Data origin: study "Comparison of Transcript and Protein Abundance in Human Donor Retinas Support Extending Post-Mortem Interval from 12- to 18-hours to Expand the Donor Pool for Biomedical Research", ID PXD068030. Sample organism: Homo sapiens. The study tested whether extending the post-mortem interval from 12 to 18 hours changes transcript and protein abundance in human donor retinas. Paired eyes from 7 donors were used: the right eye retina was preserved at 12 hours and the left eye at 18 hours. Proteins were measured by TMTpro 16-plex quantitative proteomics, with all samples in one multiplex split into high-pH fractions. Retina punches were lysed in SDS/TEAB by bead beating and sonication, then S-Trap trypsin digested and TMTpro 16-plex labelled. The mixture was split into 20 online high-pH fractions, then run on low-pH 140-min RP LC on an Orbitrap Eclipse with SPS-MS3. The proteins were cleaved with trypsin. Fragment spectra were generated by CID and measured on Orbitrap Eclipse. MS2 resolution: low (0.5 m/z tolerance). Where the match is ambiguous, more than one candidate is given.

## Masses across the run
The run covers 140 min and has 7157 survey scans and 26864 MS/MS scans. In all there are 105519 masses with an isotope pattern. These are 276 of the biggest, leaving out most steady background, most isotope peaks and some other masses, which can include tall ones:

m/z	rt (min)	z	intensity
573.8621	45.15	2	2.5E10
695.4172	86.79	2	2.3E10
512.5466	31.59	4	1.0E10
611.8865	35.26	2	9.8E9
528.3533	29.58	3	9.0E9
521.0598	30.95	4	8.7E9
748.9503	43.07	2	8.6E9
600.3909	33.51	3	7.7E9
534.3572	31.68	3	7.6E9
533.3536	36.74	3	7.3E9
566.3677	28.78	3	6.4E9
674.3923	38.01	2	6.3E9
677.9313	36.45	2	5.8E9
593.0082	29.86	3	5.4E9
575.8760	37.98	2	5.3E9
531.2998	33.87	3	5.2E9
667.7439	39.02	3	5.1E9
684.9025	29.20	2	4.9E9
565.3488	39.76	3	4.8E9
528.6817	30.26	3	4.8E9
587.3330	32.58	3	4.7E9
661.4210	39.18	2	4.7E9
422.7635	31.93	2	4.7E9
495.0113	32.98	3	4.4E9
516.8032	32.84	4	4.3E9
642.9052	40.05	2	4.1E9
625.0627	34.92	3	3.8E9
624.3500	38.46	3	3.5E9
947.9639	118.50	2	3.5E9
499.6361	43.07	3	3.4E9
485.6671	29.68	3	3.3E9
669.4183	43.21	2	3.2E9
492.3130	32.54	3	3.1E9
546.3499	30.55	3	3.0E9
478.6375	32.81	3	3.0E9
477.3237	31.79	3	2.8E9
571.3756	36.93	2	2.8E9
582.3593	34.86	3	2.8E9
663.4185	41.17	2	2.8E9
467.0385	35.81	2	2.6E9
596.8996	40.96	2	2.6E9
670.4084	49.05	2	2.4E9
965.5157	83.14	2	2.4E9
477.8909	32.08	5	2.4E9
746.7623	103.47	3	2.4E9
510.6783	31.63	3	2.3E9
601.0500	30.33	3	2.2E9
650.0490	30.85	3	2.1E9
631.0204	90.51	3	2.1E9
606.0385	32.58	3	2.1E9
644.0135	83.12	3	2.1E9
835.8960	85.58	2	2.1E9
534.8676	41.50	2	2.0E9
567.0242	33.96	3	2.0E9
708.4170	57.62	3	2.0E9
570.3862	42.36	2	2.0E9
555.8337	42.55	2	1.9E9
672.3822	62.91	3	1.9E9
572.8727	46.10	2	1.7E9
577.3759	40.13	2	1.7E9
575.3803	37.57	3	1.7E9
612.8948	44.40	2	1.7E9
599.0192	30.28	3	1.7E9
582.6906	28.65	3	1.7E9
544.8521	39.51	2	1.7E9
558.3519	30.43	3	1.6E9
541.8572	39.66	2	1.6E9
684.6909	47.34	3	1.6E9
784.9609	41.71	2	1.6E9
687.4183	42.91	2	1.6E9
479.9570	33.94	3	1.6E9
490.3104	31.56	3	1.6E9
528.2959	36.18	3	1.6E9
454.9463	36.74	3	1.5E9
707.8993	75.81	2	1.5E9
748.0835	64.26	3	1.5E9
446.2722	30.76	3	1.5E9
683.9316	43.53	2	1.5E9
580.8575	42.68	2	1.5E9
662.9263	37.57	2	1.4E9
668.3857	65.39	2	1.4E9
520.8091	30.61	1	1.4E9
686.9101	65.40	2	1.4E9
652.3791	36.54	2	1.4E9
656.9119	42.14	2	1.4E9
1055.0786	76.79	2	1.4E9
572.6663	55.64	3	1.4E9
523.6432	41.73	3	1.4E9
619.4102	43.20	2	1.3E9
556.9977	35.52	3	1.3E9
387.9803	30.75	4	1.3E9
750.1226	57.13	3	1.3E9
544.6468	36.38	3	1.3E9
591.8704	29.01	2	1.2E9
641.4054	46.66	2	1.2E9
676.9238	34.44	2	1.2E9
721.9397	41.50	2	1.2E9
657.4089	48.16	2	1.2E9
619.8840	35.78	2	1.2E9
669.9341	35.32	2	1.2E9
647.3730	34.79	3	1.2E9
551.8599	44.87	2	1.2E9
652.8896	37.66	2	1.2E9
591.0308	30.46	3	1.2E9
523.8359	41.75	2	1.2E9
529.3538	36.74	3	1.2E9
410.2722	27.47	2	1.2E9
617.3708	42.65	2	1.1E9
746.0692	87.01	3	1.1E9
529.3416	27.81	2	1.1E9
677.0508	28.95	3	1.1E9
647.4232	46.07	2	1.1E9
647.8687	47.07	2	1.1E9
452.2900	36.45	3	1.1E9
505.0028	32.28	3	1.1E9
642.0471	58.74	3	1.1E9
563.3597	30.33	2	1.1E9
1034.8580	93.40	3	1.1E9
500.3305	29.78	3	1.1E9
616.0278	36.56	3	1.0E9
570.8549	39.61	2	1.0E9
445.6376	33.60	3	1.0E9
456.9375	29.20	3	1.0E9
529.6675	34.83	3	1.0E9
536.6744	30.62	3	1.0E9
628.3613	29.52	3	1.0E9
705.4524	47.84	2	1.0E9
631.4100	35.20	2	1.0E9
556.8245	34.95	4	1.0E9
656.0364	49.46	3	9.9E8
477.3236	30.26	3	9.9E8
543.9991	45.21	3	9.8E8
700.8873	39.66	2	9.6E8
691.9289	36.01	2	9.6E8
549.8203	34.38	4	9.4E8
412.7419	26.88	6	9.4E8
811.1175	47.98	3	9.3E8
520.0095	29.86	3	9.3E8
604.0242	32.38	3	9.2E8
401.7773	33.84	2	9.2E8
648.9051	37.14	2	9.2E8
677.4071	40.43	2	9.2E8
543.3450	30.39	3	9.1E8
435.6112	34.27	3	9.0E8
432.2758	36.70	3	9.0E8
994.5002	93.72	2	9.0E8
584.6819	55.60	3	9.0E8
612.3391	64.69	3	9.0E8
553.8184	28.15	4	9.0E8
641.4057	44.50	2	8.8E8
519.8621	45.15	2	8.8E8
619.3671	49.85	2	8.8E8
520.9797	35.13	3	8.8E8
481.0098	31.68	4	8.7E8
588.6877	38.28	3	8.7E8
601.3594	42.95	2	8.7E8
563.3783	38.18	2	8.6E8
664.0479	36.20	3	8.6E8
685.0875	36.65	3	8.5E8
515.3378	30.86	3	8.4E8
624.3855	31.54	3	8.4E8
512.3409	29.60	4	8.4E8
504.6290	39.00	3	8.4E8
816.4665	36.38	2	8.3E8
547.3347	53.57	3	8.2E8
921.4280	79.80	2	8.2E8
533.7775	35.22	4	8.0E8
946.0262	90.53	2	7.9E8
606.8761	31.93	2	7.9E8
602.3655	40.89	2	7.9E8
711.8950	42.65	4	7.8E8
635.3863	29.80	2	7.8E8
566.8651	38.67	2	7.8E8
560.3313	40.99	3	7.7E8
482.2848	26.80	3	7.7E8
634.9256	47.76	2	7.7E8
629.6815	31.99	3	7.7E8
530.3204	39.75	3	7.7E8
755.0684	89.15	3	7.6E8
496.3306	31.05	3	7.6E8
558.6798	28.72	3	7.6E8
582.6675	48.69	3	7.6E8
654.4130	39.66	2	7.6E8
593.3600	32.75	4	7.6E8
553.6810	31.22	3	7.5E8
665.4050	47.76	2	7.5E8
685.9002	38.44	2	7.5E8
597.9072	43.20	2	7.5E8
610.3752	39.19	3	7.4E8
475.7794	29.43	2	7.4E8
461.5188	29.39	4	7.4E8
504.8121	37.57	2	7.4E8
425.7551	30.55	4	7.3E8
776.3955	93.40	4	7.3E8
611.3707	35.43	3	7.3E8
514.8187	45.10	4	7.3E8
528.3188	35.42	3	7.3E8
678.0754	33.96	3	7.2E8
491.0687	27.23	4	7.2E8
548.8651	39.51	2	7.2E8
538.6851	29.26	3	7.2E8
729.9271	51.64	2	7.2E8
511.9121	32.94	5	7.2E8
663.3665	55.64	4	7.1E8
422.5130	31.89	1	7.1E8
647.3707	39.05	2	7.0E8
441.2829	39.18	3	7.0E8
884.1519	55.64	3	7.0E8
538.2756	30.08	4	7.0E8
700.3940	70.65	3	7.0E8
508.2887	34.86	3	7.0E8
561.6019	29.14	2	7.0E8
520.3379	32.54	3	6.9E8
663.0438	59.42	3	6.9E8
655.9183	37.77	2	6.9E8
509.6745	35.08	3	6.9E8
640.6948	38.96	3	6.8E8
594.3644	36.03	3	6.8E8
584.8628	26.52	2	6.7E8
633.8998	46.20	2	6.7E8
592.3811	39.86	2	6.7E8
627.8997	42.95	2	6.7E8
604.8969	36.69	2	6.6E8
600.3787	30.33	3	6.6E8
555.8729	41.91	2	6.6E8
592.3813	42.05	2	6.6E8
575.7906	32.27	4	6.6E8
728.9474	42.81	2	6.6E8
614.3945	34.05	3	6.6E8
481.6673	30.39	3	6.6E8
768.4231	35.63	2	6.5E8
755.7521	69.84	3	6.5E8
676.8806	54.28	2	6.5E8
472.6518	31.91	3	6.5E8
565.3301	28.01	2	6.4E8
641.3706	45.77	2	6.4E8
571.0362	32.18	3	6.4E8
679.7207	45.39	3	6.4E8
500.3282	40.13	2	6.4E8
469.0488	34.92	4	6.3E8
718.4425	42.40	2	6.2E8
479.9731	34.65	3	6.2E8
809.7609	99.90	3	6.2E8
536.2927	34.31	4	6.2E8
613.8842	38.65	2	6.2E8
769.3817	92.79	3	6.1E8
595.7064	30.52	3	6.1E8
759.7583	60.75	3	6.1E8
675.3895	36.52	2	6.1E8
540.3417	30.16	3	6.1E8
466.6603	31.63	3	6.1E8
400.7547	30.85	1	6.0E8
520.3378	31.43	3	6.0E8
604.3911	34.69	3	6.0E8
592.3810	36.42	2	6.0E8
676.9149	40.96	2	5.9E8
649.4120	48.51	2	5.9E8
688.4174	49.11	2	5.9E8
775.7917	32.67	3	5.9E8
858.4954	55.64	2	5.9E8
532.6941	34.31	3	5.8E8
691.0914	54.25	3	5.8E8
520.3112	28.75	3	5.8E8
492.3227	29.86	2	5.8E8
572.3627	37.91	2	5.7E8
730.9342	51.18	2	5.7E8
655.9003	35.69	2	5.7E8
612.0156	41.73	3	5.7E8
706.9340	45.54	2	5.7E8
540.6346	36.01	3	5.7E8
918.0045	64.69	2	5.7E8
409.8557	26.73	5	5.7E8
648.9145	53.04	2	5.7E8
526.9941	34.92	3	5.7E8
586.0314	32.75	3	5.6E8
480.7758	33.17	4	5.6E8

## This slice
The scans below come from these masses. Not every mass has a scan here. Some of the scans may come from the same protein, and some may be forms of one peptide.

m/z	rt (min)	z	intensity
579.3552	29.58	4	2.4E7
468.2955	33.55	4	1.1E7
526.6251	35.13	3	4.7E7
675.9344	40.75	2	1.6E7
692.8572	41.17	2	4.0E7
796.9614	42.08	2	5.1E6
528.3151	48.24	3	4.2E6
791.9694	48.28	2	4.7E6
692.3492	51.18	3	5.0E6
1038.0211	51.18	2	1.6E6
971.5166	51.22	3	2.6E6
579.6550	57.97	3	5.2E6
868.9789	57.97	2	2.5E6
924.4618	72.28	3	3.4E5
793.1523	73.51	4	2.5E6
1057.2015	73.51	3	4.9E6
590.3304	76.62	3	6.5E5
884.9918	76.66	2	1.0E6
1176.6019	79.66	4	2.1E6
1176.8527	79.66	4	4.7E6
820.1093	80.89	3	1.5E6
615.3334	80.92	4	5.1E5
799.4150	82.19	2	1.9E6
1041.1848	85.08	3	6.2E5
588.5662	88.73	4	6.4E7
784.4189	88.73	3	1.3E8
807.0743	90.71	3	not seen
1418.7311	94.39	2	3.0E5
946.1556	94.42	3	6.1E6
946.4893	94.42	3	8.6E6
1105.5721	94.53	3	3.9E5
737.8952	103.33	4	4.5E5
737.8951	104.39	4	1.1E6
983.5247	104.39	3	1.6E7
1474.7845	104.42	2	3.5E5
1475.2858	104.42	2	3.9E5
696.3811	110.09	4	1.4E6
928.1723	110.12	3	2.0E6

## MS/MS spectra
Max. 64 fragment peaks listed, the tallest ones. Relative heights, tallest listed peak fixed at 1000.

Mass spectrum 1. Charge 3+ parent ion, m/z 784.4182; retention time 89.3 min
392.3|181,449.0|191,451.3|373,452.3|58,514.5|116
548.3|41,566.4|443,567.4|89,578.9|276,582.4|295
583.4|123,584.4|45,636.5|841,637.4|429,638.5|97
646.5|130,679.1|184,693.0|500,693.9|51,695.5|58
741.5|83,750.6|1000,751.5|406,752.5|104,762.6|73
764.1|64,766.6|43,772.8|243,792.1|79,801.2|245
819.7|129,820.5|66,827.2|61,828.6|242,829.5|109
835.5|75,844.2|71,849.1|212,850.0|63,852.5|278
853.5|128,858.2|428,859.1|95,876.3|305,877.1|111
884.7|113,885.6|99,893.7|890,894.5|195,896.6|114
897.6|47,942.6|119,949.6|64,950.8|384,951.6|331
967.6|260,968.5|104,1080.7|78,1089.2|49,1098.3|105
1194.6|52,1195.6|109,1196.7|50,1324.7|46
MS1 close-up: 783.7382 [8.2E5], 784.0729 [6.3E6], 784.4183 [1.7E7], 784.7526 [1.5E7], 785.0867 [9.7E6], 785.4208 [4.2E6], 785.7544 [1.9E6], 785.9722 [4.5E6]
Annotated peaks:
* 392.3 = b4^2+
* 449.0 = b5^2+
* 451.3 = y1
* 452.3 = y1 M+1
* 514.5 = b6^2+
* 548.3 = y2-H2O
* 566.4 = y2
* 567.4 = y2 M+1
* 578.9 = b7^2+
* 636.5 = b8^2+
* 637.4 = y3
* 638.5 = y3 M+1
* 646.5 = b3
* 693.0 = b9^2+
* 741.5 = b10-H2O^2+
* 750.6 = b10^2+
* 751.5 = y4
* 752.5 = y4 M+1
* 792.1 = b11-H2O^2+
* 801.2 = b11^2+
* 835.5 = y5-NH3
* 849.1 = b12-H2O^2+
* 852.5 = y5
* 858.2 = b12^2+
* 893.7 = b13^2+
* 896.6 = b5
* 897.6 = b5 M+1
* 949.6 = y6-H2O
* 950.8 = b14^2+
* 967.6 = y6
* 968.5 = y6 M+1
* 1080.7 = y7
* 1195.6 = y8
* 1196.7 = y8 M+1
* 1324.7 = y9
First choice: [TMTpro]-VIEHIMEDLDTNADK[TMTpro]
Confidence: confident, 99%

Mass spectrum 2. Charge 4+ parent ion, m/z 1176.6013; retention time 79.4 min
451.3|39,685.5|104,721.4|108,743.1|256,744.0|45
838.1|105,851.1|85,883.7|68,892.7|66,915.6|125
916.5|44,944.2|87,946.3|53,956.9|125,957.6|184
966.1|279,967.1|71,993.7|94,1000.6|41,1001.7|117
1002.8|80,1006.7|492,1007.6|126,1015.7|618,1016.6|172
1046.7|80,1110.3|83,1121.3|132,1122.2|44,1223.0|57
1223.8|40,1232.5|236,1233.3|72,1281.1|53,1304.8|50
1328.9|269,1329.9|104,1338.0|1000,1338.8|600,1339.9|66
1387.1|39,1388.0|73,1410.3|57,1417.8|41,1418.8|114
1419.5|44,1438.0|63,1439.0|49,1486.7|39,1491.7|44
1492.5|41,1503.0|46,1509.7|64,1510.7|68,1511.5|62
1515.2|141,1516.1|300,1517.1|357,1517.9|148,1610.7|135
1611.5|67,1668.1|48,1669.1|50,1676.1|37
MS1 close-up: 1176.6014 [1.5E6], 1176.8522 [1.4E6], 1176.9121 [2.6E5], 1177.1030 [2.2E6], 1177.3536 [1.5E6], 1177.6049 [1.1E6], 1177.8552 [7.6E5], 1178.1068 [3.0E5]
Annotated peaks:
* 451.3 = y1
* 685.5 = b7^2+
* 721.4 = b4
* 743.1 = b8^2+
* 838.1 = y8^2+
* 851.1 = b10^2+
* 883.7 = y2
* 915.6 = b11^2+
* 946.3 = y10^2+
* 966.1 = b12^2+
* 1006.7 = b13-H2O^2+
* 1015.7 = b13^2+
* 1046.7 = y3
* 1110.3 = y13^2+
* 1121.3 = b15^2+
* 1232.5 = y15^2+
* 1304.8 = y5
* 1338.0 = y17^2+
* 1417.8 = y6
* 1418.8 = b29^3+
* 1438.0 = y19^2+
* 1515.2 = b22^2+
* 1610.7 = y22^2+
* 1668.1 = y23^2+
First choice: [TMTpro]-GDEDTK[TMTpro]DDSEETVPNPFSQLTDQELEEYK[TMTpro]K[TMTpro]
Confidence: confident, 99%

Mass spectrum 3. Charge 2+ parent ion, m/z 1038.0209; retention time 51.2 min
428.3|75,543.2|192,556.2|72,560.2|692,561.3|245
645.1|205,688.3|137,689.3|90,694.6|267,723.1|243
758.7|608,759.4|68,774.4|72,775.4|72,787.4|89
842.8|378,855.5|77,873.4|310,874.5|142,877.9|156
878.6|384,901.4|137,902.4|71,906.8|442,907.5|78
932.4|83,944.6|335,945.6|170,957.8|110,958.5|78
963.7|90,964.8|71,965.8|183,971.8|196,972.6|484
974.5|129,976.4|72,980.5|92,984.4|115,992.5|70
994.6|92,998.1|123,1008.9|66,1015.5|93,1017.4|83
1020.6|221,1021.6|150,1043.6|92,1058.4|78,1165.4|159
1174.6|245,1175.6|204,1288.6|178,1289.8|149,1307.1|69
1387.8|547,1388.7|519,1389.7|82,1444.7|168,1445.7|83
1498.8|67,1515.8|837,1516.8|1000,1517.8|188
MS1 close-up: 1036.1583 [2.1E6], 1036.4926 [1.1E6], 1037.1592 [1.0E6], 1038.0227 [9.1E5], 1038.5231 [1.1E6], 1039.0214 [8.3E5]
Annotated peaks:
* 543.2 = y6-NH3
* 560.2 = y6
* 561.3 = y6 M+1
* 688.3 = y8
* 694.6 = b11^2+
* 758.7 = b13^2+
* 774.4 = b5
* 787.4 = y9
* 842.8 = y18^2+ or b15^2+
* 855.5 = b6-H2O
* 873.4 = b6
* 874.5 = b6 M+1
* 877.9 = b16^2+
* 901.4 = y10
* 902.4 = y10 M+1
* 906.8 = b17^2+
* 944.6 = b7
* 945.6 = b7 M+1
* 1015.5 = y11-NH3
* 1043.6 = b8
* 1174.6 = b9
* 1175.6 = b9 M+1
* 1288.6 = b10
* 1289.8 = b10 M+1
* 1387.8 = b11
* 1388.7 = b11 M+1
* 1444.7 = b12
* 1445.7 = b12 M+1
* 1498.8 = b13-NH3
* 1515.8 = b13
First choice: [TMTpro]-SGSHTVAVMNVGAPAAGMN
Confidence: confident, 99%

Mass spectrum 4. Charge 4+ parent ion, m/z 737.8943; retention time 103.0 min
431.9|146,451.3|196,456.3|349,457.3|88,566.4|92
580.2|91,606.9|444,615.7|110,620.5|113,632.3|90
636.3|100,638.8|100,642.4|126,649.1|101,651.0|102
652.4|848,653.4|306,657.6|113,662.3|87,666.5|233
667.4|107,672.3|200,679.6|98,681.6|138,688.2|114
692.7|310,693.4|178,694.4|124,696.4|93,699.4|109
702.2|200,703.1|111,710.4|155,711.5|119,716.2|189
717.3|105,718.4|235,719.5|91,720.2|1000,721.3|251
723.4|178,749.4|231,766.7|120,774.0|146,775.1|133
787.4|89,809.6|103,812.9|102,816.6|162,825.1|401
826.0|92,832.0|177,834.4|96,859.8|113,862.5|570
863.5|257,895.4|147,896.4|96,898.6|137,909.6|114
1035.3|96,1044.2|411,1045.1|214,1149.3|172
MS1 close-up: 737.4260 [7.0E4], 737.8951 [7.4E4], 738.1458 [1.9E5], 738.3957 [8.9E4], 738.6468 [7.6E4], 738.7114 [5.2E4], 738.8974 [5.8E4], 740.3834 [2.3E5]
Annotated peaks:
* 456.3 = y4
* 457.3 = y4 M+1
* 651.0 = y12^2+
* 652.4 = y6
* 653.4 = y6 M+1
* 723.4 = y7
* 749.4 = b4
* 774.0 = y14^2+
* 809.6 = y15^2+
* 825.1 = b13^2+
* 862.5 = b5
* 863.5 = b5 M+1
* 895.4 = y9
* 896.4 = y9 M+1
* 898.6 = b14^2+
* 909.6 = y17^2+
* 1044.2 = y20^2+
* 1149.3 = b19^2+
First choice: [TMTpro]-SEVEIPATVTAFVFEEDGAPVPALR
Confidence: confident, 99%

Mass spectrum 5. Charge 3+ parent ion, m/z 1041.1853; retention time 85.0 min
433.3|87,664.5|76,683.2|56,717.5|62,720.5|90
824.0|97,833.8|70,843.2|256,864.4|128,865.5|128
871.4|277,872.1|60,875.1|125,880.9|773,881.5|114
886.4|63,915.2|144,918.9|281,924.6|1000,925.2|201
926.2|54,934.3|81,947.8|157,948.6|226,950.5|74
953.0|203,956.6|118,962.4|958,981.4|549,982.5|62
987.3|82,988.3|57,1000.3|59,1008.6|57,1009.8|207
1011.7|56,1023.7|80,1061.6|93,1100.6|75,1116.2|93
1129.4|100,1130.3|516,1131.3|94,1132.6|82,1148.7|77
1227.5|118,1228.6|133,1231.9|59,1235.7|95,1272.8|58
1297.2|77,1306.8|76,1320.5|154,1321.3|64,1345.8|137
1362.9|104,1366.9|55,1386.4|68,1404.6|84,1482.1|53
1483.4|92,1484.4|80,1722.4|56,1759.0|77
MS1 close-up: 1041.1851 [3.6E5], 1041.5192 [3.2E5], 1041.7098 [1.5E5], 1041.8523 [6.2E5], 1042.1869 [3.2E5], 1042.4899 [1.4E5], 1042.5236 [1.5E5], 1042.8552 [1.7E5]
Annotated peaks:
* 433.3 = b1
* 683.2 = y12^2+
* 824.0 = b18^3+
* 833.8 = y14^2+
* 864.4 = y8
* 880.9 = b20^3+
* 886.4 = b5
* 924.6 = b21^3+
* 947.8 = b13^2+
* 987.3 = b6 or b14-H2O^2+
* 1011.7 = y17^2+
* 1100.6 = b7
* 1129.4 = b16^2+
* 1227.5 = y11
* 1320.5 = b20^2+
First choice: [TMTpro]-QPNLETINLEWDHPEHPNGIMIGY
Confidence: leaning, 75%

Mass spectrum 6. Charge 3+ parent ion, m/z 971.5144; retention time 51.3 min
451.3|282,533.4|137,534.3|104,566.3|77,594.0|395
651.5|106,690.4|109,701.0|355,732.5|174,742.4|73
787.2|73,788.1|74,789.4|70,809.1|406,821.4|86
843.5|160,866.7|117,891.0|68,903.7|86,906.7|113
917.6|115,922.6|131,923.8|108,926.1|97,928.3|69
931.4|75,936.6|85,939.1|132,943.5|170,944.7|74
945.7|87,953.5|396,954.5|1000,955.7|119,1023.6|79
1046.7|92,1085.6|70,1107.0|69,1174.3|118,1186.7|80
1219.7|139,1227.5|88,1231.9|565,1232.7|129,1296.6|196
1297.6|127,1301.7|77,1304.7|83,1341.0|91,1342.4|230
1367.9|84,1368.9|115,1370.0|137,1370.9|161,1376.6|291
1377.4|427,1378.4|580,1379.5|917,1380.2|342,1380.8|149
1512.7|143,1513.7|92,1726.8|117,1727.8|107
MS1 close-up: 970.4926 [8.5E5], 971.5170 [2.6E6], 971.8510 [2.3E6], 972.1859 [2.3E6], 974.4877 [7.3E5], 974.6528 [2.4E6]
Annotated peaks:
* 451.3 = y1
* 566.3 = y2
* 594.0 = y5^2+
* 651.5 = y6^2+
* 690.4 = b4
* 701.0 = y7^2+
* 809.1 = y9^2+
* 821.4 = b5
* 866.7 = y10^2+
* 922.6 = b6
* 936.6 = y12-H2O^2+
* 945.7 = y12^2+
* 1023.6 = b7
* 1046.7 = y14^2+
* 1085.6 = y4
* 1174.3 = b17^2+
* 1186.7 = y5
* 1219.7 = y17^2+
* 1231.9 = b18^2+
* 1296.6 = b10
* 1297.6 = b10 M+1
* 1301.7 = y6
* 1512.7 = b12
* 1513.7 = b12 M+1
* 1726.8 = b14
* 1727.8 = b14 M+1
First choice: [TMTpro]-GLSQMTTSADTDVDTSK[TMTpro]DK[TMTpro]
Confidence: confident, 99%

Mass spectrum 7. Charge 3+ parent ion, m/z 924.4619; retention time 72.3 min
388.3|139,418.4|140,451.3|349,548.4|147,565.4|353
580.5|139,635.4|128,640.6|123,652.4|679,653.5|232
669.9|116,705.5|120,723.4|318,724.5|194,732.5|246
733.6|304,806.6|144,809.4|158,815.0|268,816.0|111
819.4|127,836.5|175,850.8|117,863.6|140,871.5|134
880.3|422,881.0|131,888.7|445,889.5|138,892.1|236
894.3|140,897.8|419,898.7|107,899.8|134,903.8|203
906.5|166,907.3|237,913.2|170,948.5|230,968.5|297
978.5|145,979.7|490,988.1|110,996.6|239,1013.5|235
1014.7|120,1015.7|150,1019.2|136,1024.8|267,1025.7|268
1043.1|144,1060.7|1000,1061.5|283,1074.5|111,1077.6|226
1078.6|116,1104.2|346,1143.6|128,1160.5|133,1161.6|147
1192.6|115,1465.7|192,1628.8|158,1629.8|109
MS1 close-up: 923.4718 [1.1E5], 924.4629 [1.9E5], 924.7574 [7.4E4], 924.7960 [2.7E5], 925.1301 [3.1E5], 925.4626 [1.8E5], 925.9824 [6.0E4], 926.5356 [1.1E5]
Annotated peaks:
* 418.4 = b1
* 451.3 = y1
* 548.4 = y2-NH3
* 565.4 = y2
* 635.4 = y3-NH3
* 640.6 = b9^2+
* 652.4 = y3
* 653.5 = y3 M+1
* 705.5 = y4-H2O
* 723.4 = y4
* 724.5 = y4 M+1
* 732.5 = b4
* 733.6 = b11^2+
* 815.0 = b12^2+
* 819.4 = b5
* 836.5 = y5
* 888.7 = b13^2+
* 948.5 = b6
* 996.6 = y6
* 1060.7 = b16^2+
* 1077.6 = b7
* 1078.6 = b7 M+1
* 1104.2 = b17^2+
* 1143.6 = y7
* 1192.6 = b8
* 1465.7 = b11
* 1628.8 = b12
* 1629.8 = b12 M+1
First choice: [TMTpro]-ITNVSEEDSGEYFC[Carbamidomethyl]LASNK[TMTpro]
Confidence: confident, 99%

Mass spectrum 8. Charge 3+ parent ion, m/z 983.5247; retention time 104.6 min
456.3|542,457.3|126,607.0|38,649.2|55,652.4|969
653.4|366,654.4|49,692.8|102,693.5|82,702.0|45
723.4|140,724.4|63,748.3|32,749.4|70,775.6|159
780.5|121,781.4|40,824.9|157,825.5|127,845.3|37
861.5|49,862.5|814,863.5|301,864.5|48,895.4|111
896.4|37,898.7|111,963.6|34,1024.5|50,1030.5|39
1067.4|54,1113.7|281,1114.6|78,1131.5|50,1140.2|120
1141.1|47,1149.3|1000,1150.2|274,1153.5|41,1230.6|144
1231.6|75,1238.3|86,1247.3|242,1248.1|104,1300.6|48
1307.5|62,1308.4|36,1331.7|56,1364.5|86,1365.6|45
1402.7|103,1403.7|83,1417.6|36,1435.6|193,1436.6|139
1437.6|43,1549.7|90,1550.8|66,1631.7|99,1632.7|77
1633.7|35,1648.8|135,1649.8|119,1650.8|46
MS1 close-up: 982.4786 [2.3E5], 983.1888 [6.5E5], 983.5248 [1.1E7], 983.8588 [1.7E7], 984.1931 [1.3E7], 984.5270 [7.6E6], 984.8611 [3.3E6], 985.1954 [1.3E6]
Same neutral mass as scan 4, at another charge, but 2 min later. Recurring here: scan 4's b5, b13^2+, b14^2+, b19^2+, y4, y6, y7 and y9.
Annotated peaks:
* 456.3 = y4
* 457.3 = y4 M+1
* 652.4 = y6
* 653.4 = y6 M+1
* 723.4 = y7
* 724.4 = y7 M+1
* 749.4 = b4
* 775.6 = b12^2+
* 780.5 = y8
* 781.4 = y8 M+1
* 824.9 = b13^2+
* 862.5 = b5
* 863.5 = b5 M+1
* 895.4 = y9
* 896.4 = y9 M+1
* 898.7 = b14^2+
* 1024.5 = y10
* 1030.5 = b7
* 1113.7 = b18^2+
* 1131.5 = b8
* 1140.2 = b19-H2O^2+
* 1149.3 = b19^2+
* 1153.5 = y11
* 1230.6 = b9
* 1231.6 = b9 M+1
* 1238.3 = b21-H2O^2+
* 1247.3 = b21^2+
* 1300.6 = y12
* 1331.7 = b10
* 1402.7 = b11
* 1403.7 = b11 M+1
* 1549.7 = b12
* 1550.8 = b12 M+1
* 1648.8 = b13
* 1649.8 = b13 M+1
First choice: [TMTpro]-SEVEIPATVTAFVFEEDGAPVPALR
Confidence: confident, 99%

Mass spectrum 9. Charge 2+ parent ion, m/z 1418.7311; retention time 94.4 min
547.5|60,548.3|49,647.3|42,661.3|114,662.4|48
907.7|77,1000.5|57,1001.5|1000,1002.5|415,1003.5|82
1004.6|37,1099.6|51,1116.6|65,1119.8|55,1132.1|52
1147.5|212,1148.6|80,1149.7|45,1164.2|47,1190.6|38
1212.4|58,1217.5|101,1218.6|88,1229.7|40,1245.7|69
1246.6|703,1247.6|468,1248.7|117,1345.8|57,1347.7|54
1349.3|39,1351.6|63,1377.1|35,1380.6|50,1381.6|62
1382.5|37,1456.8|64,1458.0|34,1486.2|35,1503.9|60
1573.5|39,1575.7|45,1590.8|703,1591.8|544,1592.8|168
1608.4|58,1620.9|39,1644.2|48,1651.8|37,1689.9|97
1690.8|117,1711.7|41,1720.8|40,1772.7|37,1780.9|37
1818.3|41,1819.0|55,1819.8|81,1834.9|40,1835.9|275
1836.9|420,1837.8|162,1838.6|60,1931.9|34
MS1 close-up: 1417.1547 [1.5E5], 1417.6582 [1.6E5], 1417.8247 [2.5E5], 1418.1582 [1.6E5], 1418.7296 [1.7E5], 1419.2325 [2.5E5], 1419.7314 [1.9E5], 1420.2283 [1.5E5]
Annotated peaks:
* 647.3 = y5
* 661.3 = b3
* 662.4 = b3 M+1
* 1000.5 = b6
* 1001.5 = y8
* 1002.5 = y8 M+1
* 1116.6 = y9
* 1147.5 = b7
* 1148.6 = b7 M+1
* 1217.5 = y10
* 1218.6 = y10 M+1
* 1229.7 = b8-NH3
* 1246.6 = b8
* 1247.6 = b8 M+1
* 1380.6 = y11
* 1456.8 = b10
* 1458.0 = b10 M+1
* 1590.8 = y13
* 1591.8 = y13 M+1
* 1689.9 = y14
* 1690.8 = y14 M+1
* 1720.8 = b12
* 1835.9 = b13
* 1836.9 = y15
* 1837.8 = y15 M+1
First choice: [TMTpro]-IENPNQFVPLYTDPQEVLEMR
Confidence: confident, 99%

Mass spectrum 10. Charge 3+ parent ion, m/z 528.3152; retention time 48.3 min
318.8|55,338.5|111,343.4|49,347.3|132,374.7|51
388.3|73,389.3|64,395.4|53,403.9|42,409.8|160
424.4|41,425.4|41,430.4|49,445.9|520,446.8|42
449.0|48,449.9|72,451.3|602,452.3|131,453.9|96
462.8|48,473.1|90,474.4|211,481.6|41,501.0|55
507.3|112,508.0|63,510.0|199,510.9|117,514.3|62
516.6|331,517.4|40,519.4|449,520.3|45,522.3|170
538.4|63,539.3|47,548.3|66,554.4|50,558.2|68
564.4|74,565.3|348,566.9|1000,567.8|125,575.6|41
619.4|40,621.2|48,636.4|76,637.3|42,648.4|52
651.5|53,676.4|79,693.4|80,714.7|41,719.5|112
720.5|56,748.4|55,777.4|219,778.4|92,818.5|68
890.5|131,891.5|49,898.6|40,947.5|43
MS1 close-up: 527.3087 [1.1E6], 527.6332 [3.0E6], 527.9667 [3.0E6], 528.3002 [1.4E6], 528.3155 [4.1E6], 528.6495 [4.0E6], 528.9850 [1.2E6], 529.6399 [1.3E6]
Annotated peaks:
* 347.3 = y3^2+
* 403.9 = y4^2+
* 445.9 = b5^2+
* 451.3 = y1
* 452.3 = y1 M+1
* 510.0 = b6^2+
* 519.4 = b2
* 520.3 = b2 M+1
* 522.3 = precursor-H2O^3+
* 548.3 = y2-NH3
* 565.3 = y2
* 566.9 = b7^2+
* 648.4 = b3
* 676.4 = y3-NH3
* 693.4 = y3
* 777.4 = b4
* 778.4 = b4 M+1
* 890.5 = b5
* 891.5 = b5 M+1
First choice: [TMTpro]-TIEELQNK[TMTpro]
Confidence: fairly confident, 95%

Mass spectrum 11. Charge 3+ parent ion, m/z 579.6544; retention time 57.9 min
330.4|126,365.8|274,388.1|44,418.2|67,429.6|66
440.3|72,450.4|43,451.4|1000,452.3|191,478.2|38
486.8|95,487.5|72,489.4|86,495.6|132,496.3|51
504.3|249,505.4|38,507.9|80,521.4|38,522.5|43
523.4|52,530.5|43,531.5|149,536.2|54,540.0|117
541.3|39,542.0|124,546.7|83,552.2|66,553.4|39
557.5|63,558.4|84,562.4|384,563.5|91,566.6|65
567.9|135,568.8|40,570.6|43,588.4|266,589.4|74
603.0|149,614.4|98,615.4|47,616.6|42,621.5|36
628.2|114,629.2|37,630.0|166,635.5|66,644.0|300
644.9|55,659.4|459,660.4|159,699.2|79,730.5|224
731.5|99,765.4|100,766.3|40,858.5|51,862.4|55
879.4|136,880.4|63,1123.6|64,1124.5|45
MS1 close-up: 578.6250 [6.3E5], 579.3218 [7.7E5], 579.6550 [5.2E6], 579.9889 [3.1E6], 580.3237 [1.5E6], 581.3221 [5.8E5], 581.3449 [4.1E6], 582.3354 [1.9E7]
Annotated peaks:
* 330.4 = b4^2+
* 365.8 = b5^2+
* 418.2 = b1
* 440.3 = y4^2+
* 451.4 = y1
* 452.3 = y1 M+1
* 486.8 = b7^2+
* 489.4 = b2
* 504.3 = y5^2+
* 540.0 = y6^2+
* 562.4 = b8^2+
* 588.4 = b3
* 589.4 = b3 M+1
* 614.4 = y2
* 615.4 = y2 M+1
* 644.0 = b9^2+
* 659.4 = b4
* 730.5 = b5
* 731.5 = b5 M+1
* 765.4 = y3
* 766.3 = y3 M+1
* 858.5 = b6
* 862.4 = y4-NH3
* 879.4 = y4
* 880.4 = y4 M+1
* 1123.6 = b8
* 1124.5 = b8 M+1
First choice: [TMTpro]-IAVAAQNC[Trioxidation]YK[TMTpro]
Confidence: fairly confident, 90%

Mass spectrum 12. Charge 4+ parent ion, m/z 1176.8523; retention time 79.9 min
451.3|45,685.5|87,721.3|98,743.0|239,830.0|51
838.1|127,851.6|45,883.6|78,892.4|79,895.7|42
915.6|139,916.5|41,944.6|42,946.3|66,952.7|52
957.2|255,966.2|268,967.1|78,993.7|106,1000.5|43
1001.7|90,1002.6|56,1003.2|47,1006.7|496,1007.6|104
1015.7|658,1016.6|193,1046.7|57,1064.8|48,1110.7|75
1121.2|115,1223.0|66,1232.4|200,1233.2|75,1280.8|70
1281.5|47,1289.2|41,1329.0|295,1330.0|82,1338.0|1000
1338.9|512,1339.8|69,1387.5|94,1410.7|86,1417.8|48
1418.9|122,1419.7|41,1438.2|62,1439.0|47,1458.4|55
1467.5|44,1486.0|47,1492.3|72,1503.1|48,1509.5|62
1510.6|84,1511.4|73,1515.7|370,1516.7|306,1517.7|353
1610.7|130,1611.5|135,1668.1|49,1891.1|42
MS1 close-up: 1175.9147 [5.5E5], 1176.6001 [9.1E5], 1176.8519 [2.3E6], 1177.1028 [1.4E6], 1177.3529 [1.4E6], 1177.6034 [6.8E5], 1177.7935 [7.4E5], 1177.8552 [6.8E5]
Annotated peaks:
* 451.3 = y1
* 685.5 = b7^2+
* 721.3 = b4
* 743.0 = b8^2+
* 838.1 = y8^2+
* 883.6 = y2
* 892.4 = y17^3+
* 895.7 = y9^2+
* 915.6 = b11^2+
* 946.3 = y10^2+
* 957.2 = b12-H2O^2+
* 966.2 = b12^2+
* 1006.7 = b13-H2O^2+
* 1015.7 = b13^2+
* 1046.7 = y3
* 1121.2 = b15^2+
* 1232.4 = y15^2+
* 1338.0 = y17^2+
* 1387.5 = y18^2+
* 1417.8 = y6
* 1438.2 = y19^2+
* 1515.7 = b22^2+
* 1610.7 = y22^2+
* 1668.1 = y23^2+
* 1891.1 = y10
First choice: [TMTpro]-GDEDTK[TMTpro]DDSEETVPNPFSQLTDQELEEYK[TMTpro]K[TMTpro] with an M+1 precursor
Confidence: leaning, 70%
Not ruled out: [TMTpro]-GDEDTK[TMTpro]DDSEETVPN[Deamidated]PFSQLTDQELEEYK[TMTpro]K[TMTpro] - doubtful, 10%; [TMTpro]-GDEDTK[TMTpro]DDSEETVPNPFSQ[Deamidated]LTDQELEEYK[TMTpro]K[TMTpro] - doubtful, 5%

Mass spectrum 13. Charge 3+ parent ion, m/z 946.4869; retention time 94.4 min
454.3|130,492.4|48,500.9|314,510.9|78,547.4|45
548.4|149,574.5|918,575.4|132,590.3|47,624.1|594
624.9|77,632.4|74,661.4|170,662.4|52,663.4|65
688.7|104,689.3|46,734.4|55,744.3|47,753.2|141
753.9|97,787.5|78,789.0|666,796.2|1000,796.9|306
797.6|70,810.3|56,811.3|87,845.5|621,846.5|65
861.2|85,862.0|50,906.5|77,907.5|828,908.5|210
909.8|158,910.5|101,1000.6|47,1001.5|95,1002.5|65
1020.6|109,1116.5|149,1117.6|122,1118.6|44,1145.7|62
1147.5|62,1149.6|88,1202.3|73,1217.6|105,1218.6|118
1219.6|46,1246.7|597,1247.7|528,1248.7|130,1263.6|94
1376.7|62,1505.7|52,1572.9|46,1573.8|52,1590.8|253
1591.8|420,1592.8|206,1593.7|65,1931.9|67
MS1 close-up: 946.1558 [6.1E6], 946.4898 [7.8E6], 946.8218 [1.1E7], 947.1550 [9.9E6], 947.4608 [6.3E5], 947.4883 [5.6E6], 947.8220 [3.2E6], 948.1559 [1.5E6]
Annotated peaks:
* 500.9 = b6^2+
* 547.4 = b2
* 548.4 = y4
* 574.5 = b7^2+
* 624.1 = b8^2+
* 661.4 = b3
* 662.4 = b3 M+1
* 796.2 = y13^2+
* 810.3 = b11^2+
* 845.5 = y14^2+
* 861.2 = b12^2+
* 1000.6 = b6
* 1001.5 = y8
* 1002.5 = y8 M+1
* 1116.5 = y9
* 1117.6 = y9 M+1
* 1145.7 = y19^2+
* 1147.5 = b7
* 1217.6 = y10
* 1218.6 = a8
* 1246.7 = b8
* 1247.7 = b8 M+1
* 1573.8 = y13-NH3
* 1590.8 = y13
First choice: [TMTpro]-IENPNQFVPLYTDPQEVLEMR with an M+1 precursor
Confidence: leaning, 75%
Not ruled out: [TMTpro]-IENPNQFVPLYTDPQ[Deamidated]EVLEMR - doubtful, 10%

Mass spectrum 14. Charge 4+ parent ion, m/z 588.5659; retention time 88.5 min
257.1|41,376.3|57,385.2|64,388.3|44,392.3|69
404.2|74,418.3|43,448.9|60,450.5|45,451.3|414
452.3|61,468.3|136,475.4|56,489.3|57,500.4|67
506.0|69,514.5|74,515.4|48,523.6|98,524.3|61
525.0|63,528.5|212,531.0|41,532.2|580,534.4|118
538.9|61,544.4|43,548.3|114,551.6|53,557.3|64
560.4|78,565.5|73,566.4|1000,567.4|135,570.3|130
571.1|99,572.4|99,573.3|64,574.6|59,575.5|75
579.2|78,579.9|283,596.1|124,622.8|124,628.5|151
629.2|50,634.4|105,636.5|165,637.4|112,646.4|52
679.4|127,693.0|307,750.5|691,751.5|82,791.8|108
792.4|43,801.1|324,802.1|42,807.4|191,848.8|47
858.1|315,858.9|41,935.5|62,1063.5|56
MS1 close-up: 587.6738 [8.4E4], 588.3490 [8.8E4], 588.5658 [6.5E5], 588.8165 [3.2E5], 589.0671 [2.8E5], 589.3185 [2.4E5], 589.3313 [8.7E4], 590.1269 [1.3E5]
The same neutral mass as scan 1, at another charge. The peaks in common include that scan's b3, b8^2+, b9^2+, b10^2+, b11^2+, b12^2+, y1 and y2.
Annotated peaks:
* 404.2 = b1
* 451.3 = y1
* 452.3 = y1 M+1
* 489.3 = a2
* 548.3 = y2-H2O
* 566.4 = y2
* 567.4 = y2 M+1
* 628.5 = b3-H2O
* 636.5 = b8^2+
* 646.4 = b3
* 693.0 = b9^2+
* 750.5 = b10^2+
* 801.1 = b11^2+
* 858.1 = b12^2+
First choice: [TMTpro]-VIEHIMEDLDTNADK[TMTpro]
Confidence: confident, 99%

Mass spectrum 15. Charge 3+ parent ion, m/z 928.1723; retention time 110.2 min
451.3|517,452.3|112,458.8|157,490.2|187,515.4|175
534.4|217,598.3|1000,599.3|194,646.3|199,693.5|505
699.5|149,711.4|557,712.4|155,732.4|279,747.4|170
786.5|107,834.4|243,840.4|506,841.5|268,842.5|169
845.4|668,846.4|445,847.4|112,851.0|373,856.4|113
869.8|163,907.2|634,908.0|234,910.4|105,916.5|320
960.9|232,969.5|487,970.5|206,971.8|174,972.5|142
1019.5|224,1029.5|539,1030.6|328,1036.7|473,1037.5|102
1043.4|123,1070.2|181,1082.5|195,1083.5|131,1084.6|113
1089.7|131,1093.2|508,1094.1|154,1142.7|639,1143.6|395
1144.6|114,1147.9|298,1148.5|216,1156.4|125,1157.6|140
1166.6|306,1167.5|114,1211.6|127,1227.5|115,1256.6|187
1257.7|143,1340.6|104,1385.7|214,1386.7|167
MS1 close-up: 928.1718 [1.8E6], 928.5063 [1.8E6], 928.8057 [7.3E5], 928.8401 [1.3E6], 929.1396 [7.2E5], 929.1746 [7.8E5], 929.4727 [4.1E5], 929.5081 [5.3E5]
Annotated peaks:
* 451.3 = y1
* 452.3 = y1 M+1
* 598.3 = y2
* 599.3 = y2 M+1
* 693.5 = b10^2+
* 699.5 = y9^2+
* 711.4 = y3
* 712.4 = y3 M+1
* 732.4 = b4
* 786.5 = b12^2+
* 840.4 = y4
* 841.5 = y4 M+1
* 845.4 = b5
* 846.4 = b5 M+1
* 851.0 = b13^2+
* 916.5 = b6
* 969.5 = y5
* 970.5 = y5 M+1
* 1029.5 = b7
* 1030.6 = b7 M+1
* 1036.7 = b16^2+
* 1082.5 = y6
* 1083.5 = y6 M+1
* 1093.2 = b17^2+
* 1142.7 = b8
* 1143.6 = b8 M+1
* 1157.6 = b18-H2O^2+
* 1166.6 = b18^2+
* 1211.6 = y7
* 1256.6 = b9
* 1257.7 = b9 M+1
* 1340.6 = y8
* 1385.7 = b10
* 1386.7 = b10 M+1
First choice: [TMTpro]-NEALIALLNEGEELEELM[Oxidation]K[TMTpro]
Confidence: confident, 99%

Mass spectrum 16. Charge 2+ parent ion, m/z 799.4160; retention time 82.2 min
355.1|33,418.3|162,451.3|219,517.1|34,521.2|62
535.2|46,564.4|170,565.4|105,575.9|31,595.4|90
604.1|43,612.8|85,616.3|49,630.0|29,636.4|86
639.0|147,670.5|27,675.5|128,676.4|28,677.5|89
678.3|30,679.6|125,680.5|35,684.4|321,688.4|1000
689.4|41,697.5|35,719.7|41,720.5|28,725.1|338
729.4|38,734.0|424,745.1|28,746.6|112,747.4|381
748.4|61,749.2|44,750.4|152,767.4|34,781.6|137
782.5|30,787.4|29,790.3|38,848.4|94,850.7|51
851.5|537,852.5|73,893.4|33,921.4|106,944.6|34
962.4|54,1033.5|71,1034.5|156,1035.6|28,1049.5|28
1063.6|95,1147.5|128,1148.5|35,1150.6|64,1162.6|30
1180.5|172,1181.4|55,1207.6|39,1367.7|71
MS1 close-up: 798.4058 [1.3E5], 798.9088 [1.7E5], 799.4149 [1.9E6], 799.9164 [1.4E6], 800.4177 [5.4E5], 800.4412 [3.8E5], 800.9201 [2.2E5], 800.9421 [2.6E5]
Annotated peaks:
* 418.3 = b1
* 535.2 = y5
* 565.4 = b2
* 636.4 = b3
* 729.4 = y7-H2O
* 747.4 = y7
* 748.4 = y7 M+1
* 750.4 = b4
* 848.4 = y8
* 851.5 = b5
* 852.5 = b5 M+1
* 962.4 = y9
* 1033.5 = y10
* 1063.6 = b7
* 1150.6 = b8
* 1162.6 = y11-H2O
* 1180.5 = y11
* 1181.4 = y11 M+1
* 1207.6 = b9
* 1367.7 = b10
First choice: [TMTpro]-IFANTPDSGC[Carbamidomethyl]VL
Confidence: confident, 99%

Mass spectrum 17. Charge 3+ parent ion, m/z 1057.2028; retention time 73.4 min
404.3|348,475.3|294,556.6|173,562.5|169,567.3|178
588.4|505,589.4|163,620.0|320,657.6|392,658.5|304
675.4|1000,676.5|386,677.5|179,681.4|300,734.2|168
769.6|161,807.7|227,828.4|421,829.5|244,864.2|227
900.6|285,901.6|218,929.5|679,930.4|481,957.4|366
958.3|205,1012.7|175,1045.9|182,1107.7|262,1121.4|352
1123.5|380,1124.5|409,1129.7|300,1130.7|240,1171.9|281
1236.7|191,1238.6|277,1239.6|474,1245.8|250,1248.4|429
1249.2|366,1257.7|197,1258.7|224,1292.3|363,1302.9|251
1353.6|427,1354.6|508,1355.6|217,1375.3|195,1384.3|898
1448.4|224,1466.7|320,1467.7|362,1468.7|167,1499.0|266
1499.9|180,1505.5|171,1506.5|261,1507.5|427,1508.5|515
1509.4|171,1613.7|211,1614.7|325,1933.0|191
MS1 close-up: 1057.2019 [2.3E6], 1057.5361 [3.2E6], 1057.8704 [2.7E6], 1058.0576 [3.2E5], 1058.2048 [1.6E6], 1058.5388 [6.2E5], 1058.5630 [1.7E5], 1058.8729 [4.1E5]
Annotated peaks:
* 404.3 = b1 or y3
* 475.3 = b2
* 562.5 = y9^2+
* 567.3 = y4
* 588.4 = b3
* 589.4 = b3 M+1
* 675.4 = b4
* 676.5 = b4 M+1
* 681.4 = y5
* 734.2 = y12^2+
* 807.7 = y13^2+
* 828.4 = y6
* 829.5 = y6 M+1
* 864.2 = y14^2+
* 900.6 = b6
* 929.5 = y7
* 930.4 = y7 M+1
* 957.4 = y16^2+ or b16-H2O^2+
* 1121.4 = b19^2+
* 1123.5 = y9
* 1129.7 = b9
* 1130.7 = b9 M+1
* 1171.9 = b20^2+
* 1238.6 = y10
* 1248.4 = y22^2+
* 1257.7 = b10
* 1353.6 = y11
* 1466.7 = y12
* 1467.7 = y12 M+1
* 1613.7 = y13
First choice: [TMTpro]-VALSPQGTAQGELFLDDGHTFNYQTR
Confidence: confident, 99%

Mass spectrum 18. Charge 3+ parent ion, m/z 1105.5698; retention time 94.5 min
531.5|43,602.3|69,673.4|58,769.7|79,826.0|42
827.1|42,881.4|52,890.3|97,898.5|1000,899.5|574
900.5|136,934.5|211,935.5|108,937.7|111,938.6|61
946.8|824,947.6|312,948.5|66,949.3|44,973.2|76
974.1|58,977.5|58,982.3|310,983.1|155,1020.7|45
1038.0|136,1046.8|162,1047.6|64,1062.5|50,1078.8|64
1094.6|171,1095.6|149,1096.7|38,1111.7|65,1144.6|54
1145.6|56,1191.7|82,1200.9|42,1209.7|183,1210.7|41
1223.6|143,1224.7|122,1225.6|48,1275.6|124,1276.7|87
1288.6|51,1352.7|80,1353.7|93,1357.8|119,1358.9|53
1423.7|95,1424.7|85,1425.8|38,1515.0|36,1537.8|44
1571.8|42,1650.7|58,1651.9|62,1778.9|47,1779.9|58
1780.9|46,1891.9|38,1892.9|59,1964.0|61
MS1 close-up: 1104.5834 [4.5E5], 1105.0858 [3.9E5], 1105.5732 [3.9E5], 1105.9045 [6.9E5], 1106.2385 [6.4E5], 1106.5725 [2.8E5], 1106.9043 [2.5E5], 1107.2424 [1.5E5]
Annotated peaks:
* 531.5 = b2
* 602.3 = y5
* 673.4 = y6
* 890.3 = b14^2+
* 898.5 = y8
* 899.5 = y8 M+1
* 934.5 = b7
* 935.5 = b7 M+1
* 937.7 = b15-H2O^2+
* 946.8 = b15^2+
* 982.3 = b16^2+
* 1020.7 = y18^2+
* 1038.0 = b17-H2O^2+ or b17-NH3^2+
* 1046.8 = b17^2+
* 1094.6 = y10
* 1095.6 = y10 M+1
* 1144.6 = b9
* 1223.6 = y11
* 1224.7 = y11 M+1
* 1275.6 = b10
* 1276.7 = b10 M+1
* 1352.7 = y12
* 1423.7 = y13
* 1424.7 = y13 M+1
* 1537.8 = b12
* 1650.7 = b13
* 1651.9 = b13 M+1
* 1778.9 = b14
* 1779.9 = b14 M+1
* 1891.9 = b15
First choice: [TMTpro]-LLGSDGSPLMDM[Oxidation]LQLAEEPVPQAGQELR
Confidence: leaning, 80%
Not ruled out: [TMTpro]-LLGSDGSPLM[Oxidation]DMLQLAEEPVPQAGQELR - doubtful, 15%

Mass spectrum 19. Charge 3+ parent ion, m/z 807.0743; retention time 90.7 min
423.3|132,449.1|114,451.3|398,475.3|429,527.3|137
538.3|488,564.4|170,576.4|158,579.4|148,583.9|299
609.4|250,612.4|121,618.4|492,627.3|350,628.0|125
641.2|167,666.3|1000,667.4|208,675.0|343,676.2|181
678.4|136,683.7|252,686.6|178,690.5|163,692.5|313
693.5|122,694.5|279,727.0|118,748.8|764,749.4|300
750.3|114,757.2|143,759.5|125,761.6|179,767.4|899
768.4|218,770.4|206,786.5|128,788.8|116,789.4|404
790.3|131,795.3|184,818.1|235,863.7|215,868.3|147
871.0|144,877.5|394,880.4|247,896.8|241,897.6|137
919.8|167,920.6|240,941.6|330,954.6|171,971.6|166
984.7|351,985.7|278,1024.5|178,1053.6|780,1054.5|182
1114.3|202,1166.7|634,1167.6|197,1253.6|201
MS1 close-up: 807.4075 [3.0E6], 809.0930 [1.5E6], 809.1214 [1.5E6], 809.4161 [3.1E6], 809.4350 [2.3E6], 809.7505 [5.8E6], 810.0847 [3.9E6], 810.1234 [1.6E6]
Annotated peaks:
* 423.3 = y3
* 475.3 = b2
* 538.3 = y4
* 576.4 = b3
* 609.4 = y5
* 627.3 = y13^2+
* 641.2 = b10^2+
* 666.3 = y6
* 667.4 = y6 M+1
* 690.5 = b4
* 727.0 = b12^2+
* 761.6 = b13-H2O^2+
* 767.4 = y7
* 768.4 = y7 M+1
* 770.4 = b13^2+
* 786.5 = b5-NH3
* 818.1 = b14-H2O^2+
* 877.5 = b15^2+
* 880.4 = y8
* 941.6 = b17^2+
* 954.6 = b6
* 1024.5 = y10
* 1053.6 = b7
* 1054.5 = b7 M+1
* 1166.7 = b8
* 1167.6 = b8 M+1
* 1253.6 = y13
First choice: [TMTpro]-GITNLC[Trioxidation]VIGGDGSLTGADTFR
Confidence: fairly confident, 85%

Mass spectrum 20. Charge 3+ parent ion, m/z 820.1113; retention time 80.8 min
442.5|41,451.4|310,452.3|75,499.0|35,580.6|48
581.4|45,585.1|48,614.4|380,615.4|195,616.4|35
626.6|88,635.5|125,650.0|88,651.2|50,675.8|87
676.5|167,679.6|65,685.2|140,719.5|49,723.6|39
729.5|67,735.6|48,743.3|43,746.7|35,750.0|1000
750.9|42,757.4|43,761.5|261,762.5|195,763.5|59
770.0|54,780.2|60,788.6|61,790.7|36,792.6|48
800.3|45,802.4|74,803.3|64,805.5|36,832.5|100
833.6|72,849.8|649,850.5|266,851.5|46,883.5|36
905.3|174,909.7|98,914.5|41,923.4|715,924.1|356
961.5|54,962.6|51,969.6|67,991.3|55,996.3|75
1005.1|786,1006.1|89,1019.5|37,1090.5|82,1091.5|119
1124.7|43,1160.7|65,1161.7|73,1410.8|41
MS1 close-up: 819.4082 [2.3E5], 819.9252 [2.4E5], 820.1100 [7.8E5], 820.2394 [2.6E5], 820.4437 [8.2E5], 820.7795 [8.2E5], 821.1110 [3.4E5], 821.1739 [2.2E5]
Annotated peaks:
* 451.4 = y1
* 452.3 = y1 M+1
* 585.1 = b9^2+
* 614.4 = y2
* 615.4 = y2 M+1
* 626.6 = b10-H2O^2+
* 635.5 = b10^2+
* 685.2 = b11^2+
* 761.5 = y3
* 788.6 = y11^2+
* 832.5 = y4
* 849.8 = b14^2+
* 883.5 = b6
* 923.4 = y14^2+ or b15^2+
* 961.5 = y5
* 1090.5 = y6
First choice: [TMTpro]-N[Deamidated]HGVVALGDTVEEAFYK[TMTpro]
Confidence: fairly confident, 95%

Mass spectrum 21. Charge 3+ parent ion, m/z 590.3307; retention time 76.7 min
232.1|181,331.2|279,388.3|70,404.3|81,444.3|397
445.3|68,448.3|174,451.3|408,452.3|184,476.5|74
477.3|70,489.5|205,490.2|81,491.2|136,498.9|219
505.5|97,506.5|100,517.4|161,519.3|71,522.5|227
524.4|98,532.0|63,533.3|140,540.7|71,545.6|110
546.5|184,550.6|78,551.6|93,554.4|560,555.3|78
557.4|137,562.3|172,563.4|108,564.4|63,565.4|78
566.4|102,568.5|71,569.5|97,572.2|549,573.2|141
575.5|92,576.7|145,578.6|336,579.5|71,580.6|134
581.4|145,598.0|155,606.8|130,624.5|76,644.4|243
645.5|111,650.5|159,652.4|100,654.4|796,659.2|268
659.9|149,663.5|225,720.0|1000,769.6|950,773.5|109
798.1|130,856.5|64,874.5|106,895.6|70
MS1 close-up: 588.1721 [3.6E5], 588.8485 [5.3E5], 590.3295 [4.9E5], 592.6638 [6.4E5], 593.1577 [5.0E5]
Annotated peaks:
* 232.1 = y2
* 331.2 = y3
* 444.3 = y4
* 445.3 = y4 M+1
* 498.9 = b6^2+
* 554.4 = b7-H2O^2+
* 557.4 = y5
* 606.8 = b8^2+
* 624.5 = a3
* 644.4 = y6
* 645.5 = y6 M+1
* 652.4 = b3
* 654.4 = b9-H2O^2+
* 663.5 = b9^2+
* 720.0 = b10^2+
* 769.6 = b11^2+
* 773.5 = y7
* 798.1 = b12^2+
* 856.5 = y8-H2O
* 874.5 = y8
* 895.6 = b5
First choice: [TMTpro]-ALYNETESLLVGR
Confidence: fairly confident, 90%

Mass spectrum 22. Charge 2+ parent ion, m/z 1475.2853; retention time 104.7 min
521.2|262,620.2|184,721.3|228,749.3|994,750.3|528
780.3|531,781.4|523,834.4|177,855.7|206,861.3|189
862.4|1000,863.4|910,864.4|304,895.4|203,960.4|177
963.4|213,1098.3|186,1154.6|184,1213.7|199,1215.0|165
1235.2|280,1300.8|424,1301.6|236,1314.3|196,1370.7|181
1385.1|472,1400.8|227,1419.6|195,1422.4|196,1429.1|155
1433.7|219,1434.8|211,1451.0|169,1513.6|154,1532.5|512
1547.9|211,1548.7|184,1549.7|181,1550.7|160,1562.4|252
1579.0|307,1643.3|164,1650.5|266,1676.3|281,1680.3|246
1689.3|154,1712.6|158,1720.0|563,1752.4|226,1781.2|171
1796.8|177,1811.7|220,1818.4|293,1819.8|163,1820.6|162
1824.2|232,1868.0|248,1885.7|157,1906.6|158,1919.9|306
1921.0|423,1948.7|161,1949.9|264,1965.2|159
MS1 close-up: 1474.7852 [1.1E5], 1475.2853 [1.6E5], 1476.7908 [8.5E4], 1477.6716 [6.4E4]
Annotated peaks:
* 521.2 = b2
* 620.2 = b3
* 721.3 = a4
* 749.3 = b4
* 750.3 = b4 M+1
* 780.3 = y8
* 834.4 = a5
* 862.4 = b5
* 895.4 = y9
* 1300.8 = y12
First choice: [TMTpro]-SEVEIPATVTAFVFEEDGAPVPALR with an M+1 precursor
Confidence: leaning, 80%

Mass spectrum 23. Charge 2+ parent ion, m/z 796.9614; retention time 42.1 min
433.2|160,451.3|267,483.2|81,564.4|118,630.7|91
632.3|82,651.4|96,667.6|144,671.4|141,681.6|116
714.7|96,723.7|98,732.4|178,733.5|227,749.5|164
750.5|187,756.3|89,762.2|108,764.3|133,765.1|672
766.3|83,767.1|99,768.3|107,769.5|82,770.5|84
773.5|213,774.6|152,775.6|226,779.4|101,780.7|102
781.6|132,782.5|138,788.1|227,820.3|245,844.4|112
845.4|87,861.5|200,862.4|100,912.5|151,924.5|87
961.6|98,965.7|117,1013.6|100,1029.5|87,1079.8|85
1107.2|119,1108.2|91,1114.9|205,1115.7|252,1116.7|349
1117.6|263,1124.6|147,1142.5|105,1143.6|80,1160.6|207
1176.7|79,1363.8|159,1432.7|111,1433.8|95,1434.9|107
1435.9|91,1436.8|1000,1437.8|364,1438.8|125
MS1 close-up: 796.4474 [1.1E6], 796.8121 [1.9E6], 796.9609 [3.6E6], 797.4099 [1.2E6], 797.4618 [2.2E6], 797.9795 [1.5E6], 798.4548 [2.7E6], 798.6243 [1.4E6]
Annotated peaks:
* 433.2 = b1
* 451.3 = y1
* 564.4 = y2
* 651.4 = y3
* 768.3 = b4
* 788.1 = precursor-H2O^2+
* 912.5 = y6
* 924.5 = b6-H2O
* 1013.6 = y7
* 1029.5 = b7
* 1124.6 = b8-H2O
* 1142.5 = b8
* 1160.6 = y8
First choice: [TMTpro]-QFTSSSSIK[TMTpro]
Confidence: confident, 99%

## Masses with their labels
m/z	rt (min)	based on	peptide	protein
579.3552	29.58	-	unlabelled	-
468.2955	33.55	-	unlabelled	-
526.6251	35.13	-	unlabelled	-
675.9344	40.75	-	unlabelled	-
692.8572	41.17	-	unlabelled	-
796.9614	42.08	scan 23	[TMTpro]-QFTSSSSIK[TMTpro]	KRT17 (or a close relative), a contaminant
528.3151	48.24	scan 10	[TMTpro]-TIEELQNK[TMTpro]	KRT17 (or a close relative), a contaminant
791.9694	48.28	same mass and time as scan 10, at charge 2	[TMTpro]-TIEELQNK[TMTpro]	KRT17 (or a close relative), a contaminant
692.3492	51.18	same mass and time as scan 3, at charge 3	[TMTpro]-SGSHTVAVMNVGAPAAGMN	PFKM
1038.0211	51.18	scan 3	[TMTpro]-SGSHTVAVMNVGAPAAGMN	PFKM
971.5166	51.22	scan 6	[TMTpro]-GLSQMTTSADTDVDTSK[TMTpro]DK[TMTpro]	ADD2
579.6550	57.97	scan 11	[TMTpro]-IAVAAQNC[Trioxidation]YK[TMTpro]	TPI1
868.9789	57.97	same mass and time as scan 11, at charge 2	[TMTpro]-IAVAAQNC[Trioxidation]YK[TMTpro]	TPI1
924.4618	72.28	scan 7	[TMTpro]-ITNVSEEDSGEYFC[Carbamidomethyl]LASNK[TMTpro]	NFASC
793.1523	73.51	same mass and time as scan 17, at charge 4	[TMTpro]-VALSPQGTAQGELFLDDGHTFNYQTR	GANAB
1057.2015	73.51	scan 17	[TMTpro]-VALSPQGTAQGELFLDDGHTFNYQTR	GANAB
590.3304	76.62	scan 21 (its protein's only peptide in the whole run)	[TMTpro]-ALYNETESLLVGR	DGKH (rests on one peptide)
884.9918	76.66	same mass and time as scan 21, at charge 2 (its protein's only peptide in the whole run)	[TMTpro]-ALYNETESLLVGR	DGKH (rests on one peptide)
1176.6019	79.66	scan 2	[TMTpro]-GDEDTK[TMTpro]DDSEETVPNPFSQLTDQELEEYK[TMTpro]K[TMTpro]	ADD2
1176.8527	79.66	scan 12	[TMTpro]-GDEDTK[TMTpro]DDSEETVPNPFSQLTDQELEEYK[TMTpro]K[TMTpro] with an M+1 precursor (modification uncertain)	ADD2
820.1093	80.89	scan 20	[TMTpro]-N[Deamidated]HGVVALGDTVEEAFYK[TMTpro]	ADD2
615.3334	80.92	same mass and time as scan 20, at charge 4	[TMTpro]-N[Deamidated]HGVVALGDTVEEAFYK[TMTpro]	ADD2
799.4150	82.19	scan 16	[TMTpro]-IFANTPDSGC[Carbamidomethyl]VL	PFKM
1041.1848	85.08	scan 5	[TMTpro]-QPNLETINLEWDHPEHPNGIMIGY (uncertain)	NFASC, if the peptide is right
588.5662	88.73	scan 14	[TMTpro]-VIEHIMEDLDTNADK[TMTpro]	S100A9
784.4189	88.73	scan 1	[TMTpro]-VIEHIMEDLDTNADK[TMTpro]	S100A9
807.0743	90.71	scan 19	[TMTpro]-GITNLC[Trioxidation]VIGGDGSLTGADTFR	PFKM
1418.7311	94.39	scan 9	[TMTpro]-IENPNQFVPLYTDPQEVLEMR	ADD2
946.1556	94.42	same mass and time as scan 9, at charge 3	[TMTpro]-IENPNQFVPLYTDPQEVLEMR	ADD2
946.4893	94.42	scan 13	[TMTpro]-IENPNQFVPLYTDPQEVLEMR with an M+1 precursor (uncertain)	ADD2
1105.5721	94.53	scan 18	[TMTpro]-LLGSDGSPLMDM[Oxidation]LQLAEEPVPQAGQELR (site uncertain)	NAPRT
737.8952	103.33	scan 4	[TMTpro]-SEVEIPATVTAFVFEEDGAPVPALR	ADD2
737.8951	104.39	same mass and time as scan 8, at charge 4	[TMTpro]-SEVEIPATVTAFVFEEDGAPVPALR	ADD2
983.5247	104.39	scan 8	[TMTpro]-SEVEIPATVTAFVFEEDGAPVPALR	ADD2
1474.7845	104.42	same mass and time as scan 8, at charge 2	[TMTpro]-SEVEIPATVTAFVFEEDGAPVPALR	ADD2
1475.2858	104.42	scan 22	[TMTpro]-SEVEIPATVTAFVFEEDGAPVPALR with an M+1 precursor (uncertain)	ADD2, if the peptide is right
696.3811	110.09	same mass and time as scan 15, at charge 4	[TMTpro]-NEALIALLNEGEELEELM[Oxidation]K[TMTpro]	PLS1
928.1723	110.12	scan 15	[TMTpro]-NEALIALLNEGEELEELM[Oxidation]K[TMTpro]	PLS1

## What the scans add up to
- Scans 2, 4, 6, 8, 9, 12, 13 and 20: 5 peptides of Beta-adducin (ADD2, P35612). These scans cover residues 289-305, 396-420, 479-499, 541-570 and 665-683 of its 726 residues. Scan 22 may belong here too.
- Scans 3, 16 and 19: 3 peptides of ATP-dependent 6-phosphofructokinase, muscle type (PFKM, P08237). These scans cover residues 109-129, 398-416 and 700-711 of its 780 residues.
- Scans 10 and 23: 2 peptides of Keratin, type I cytoskeletal 17 (KRT17, Q04695), a common contaminant. These scans cover residues 7-15 and 137-144 of its 432 residues.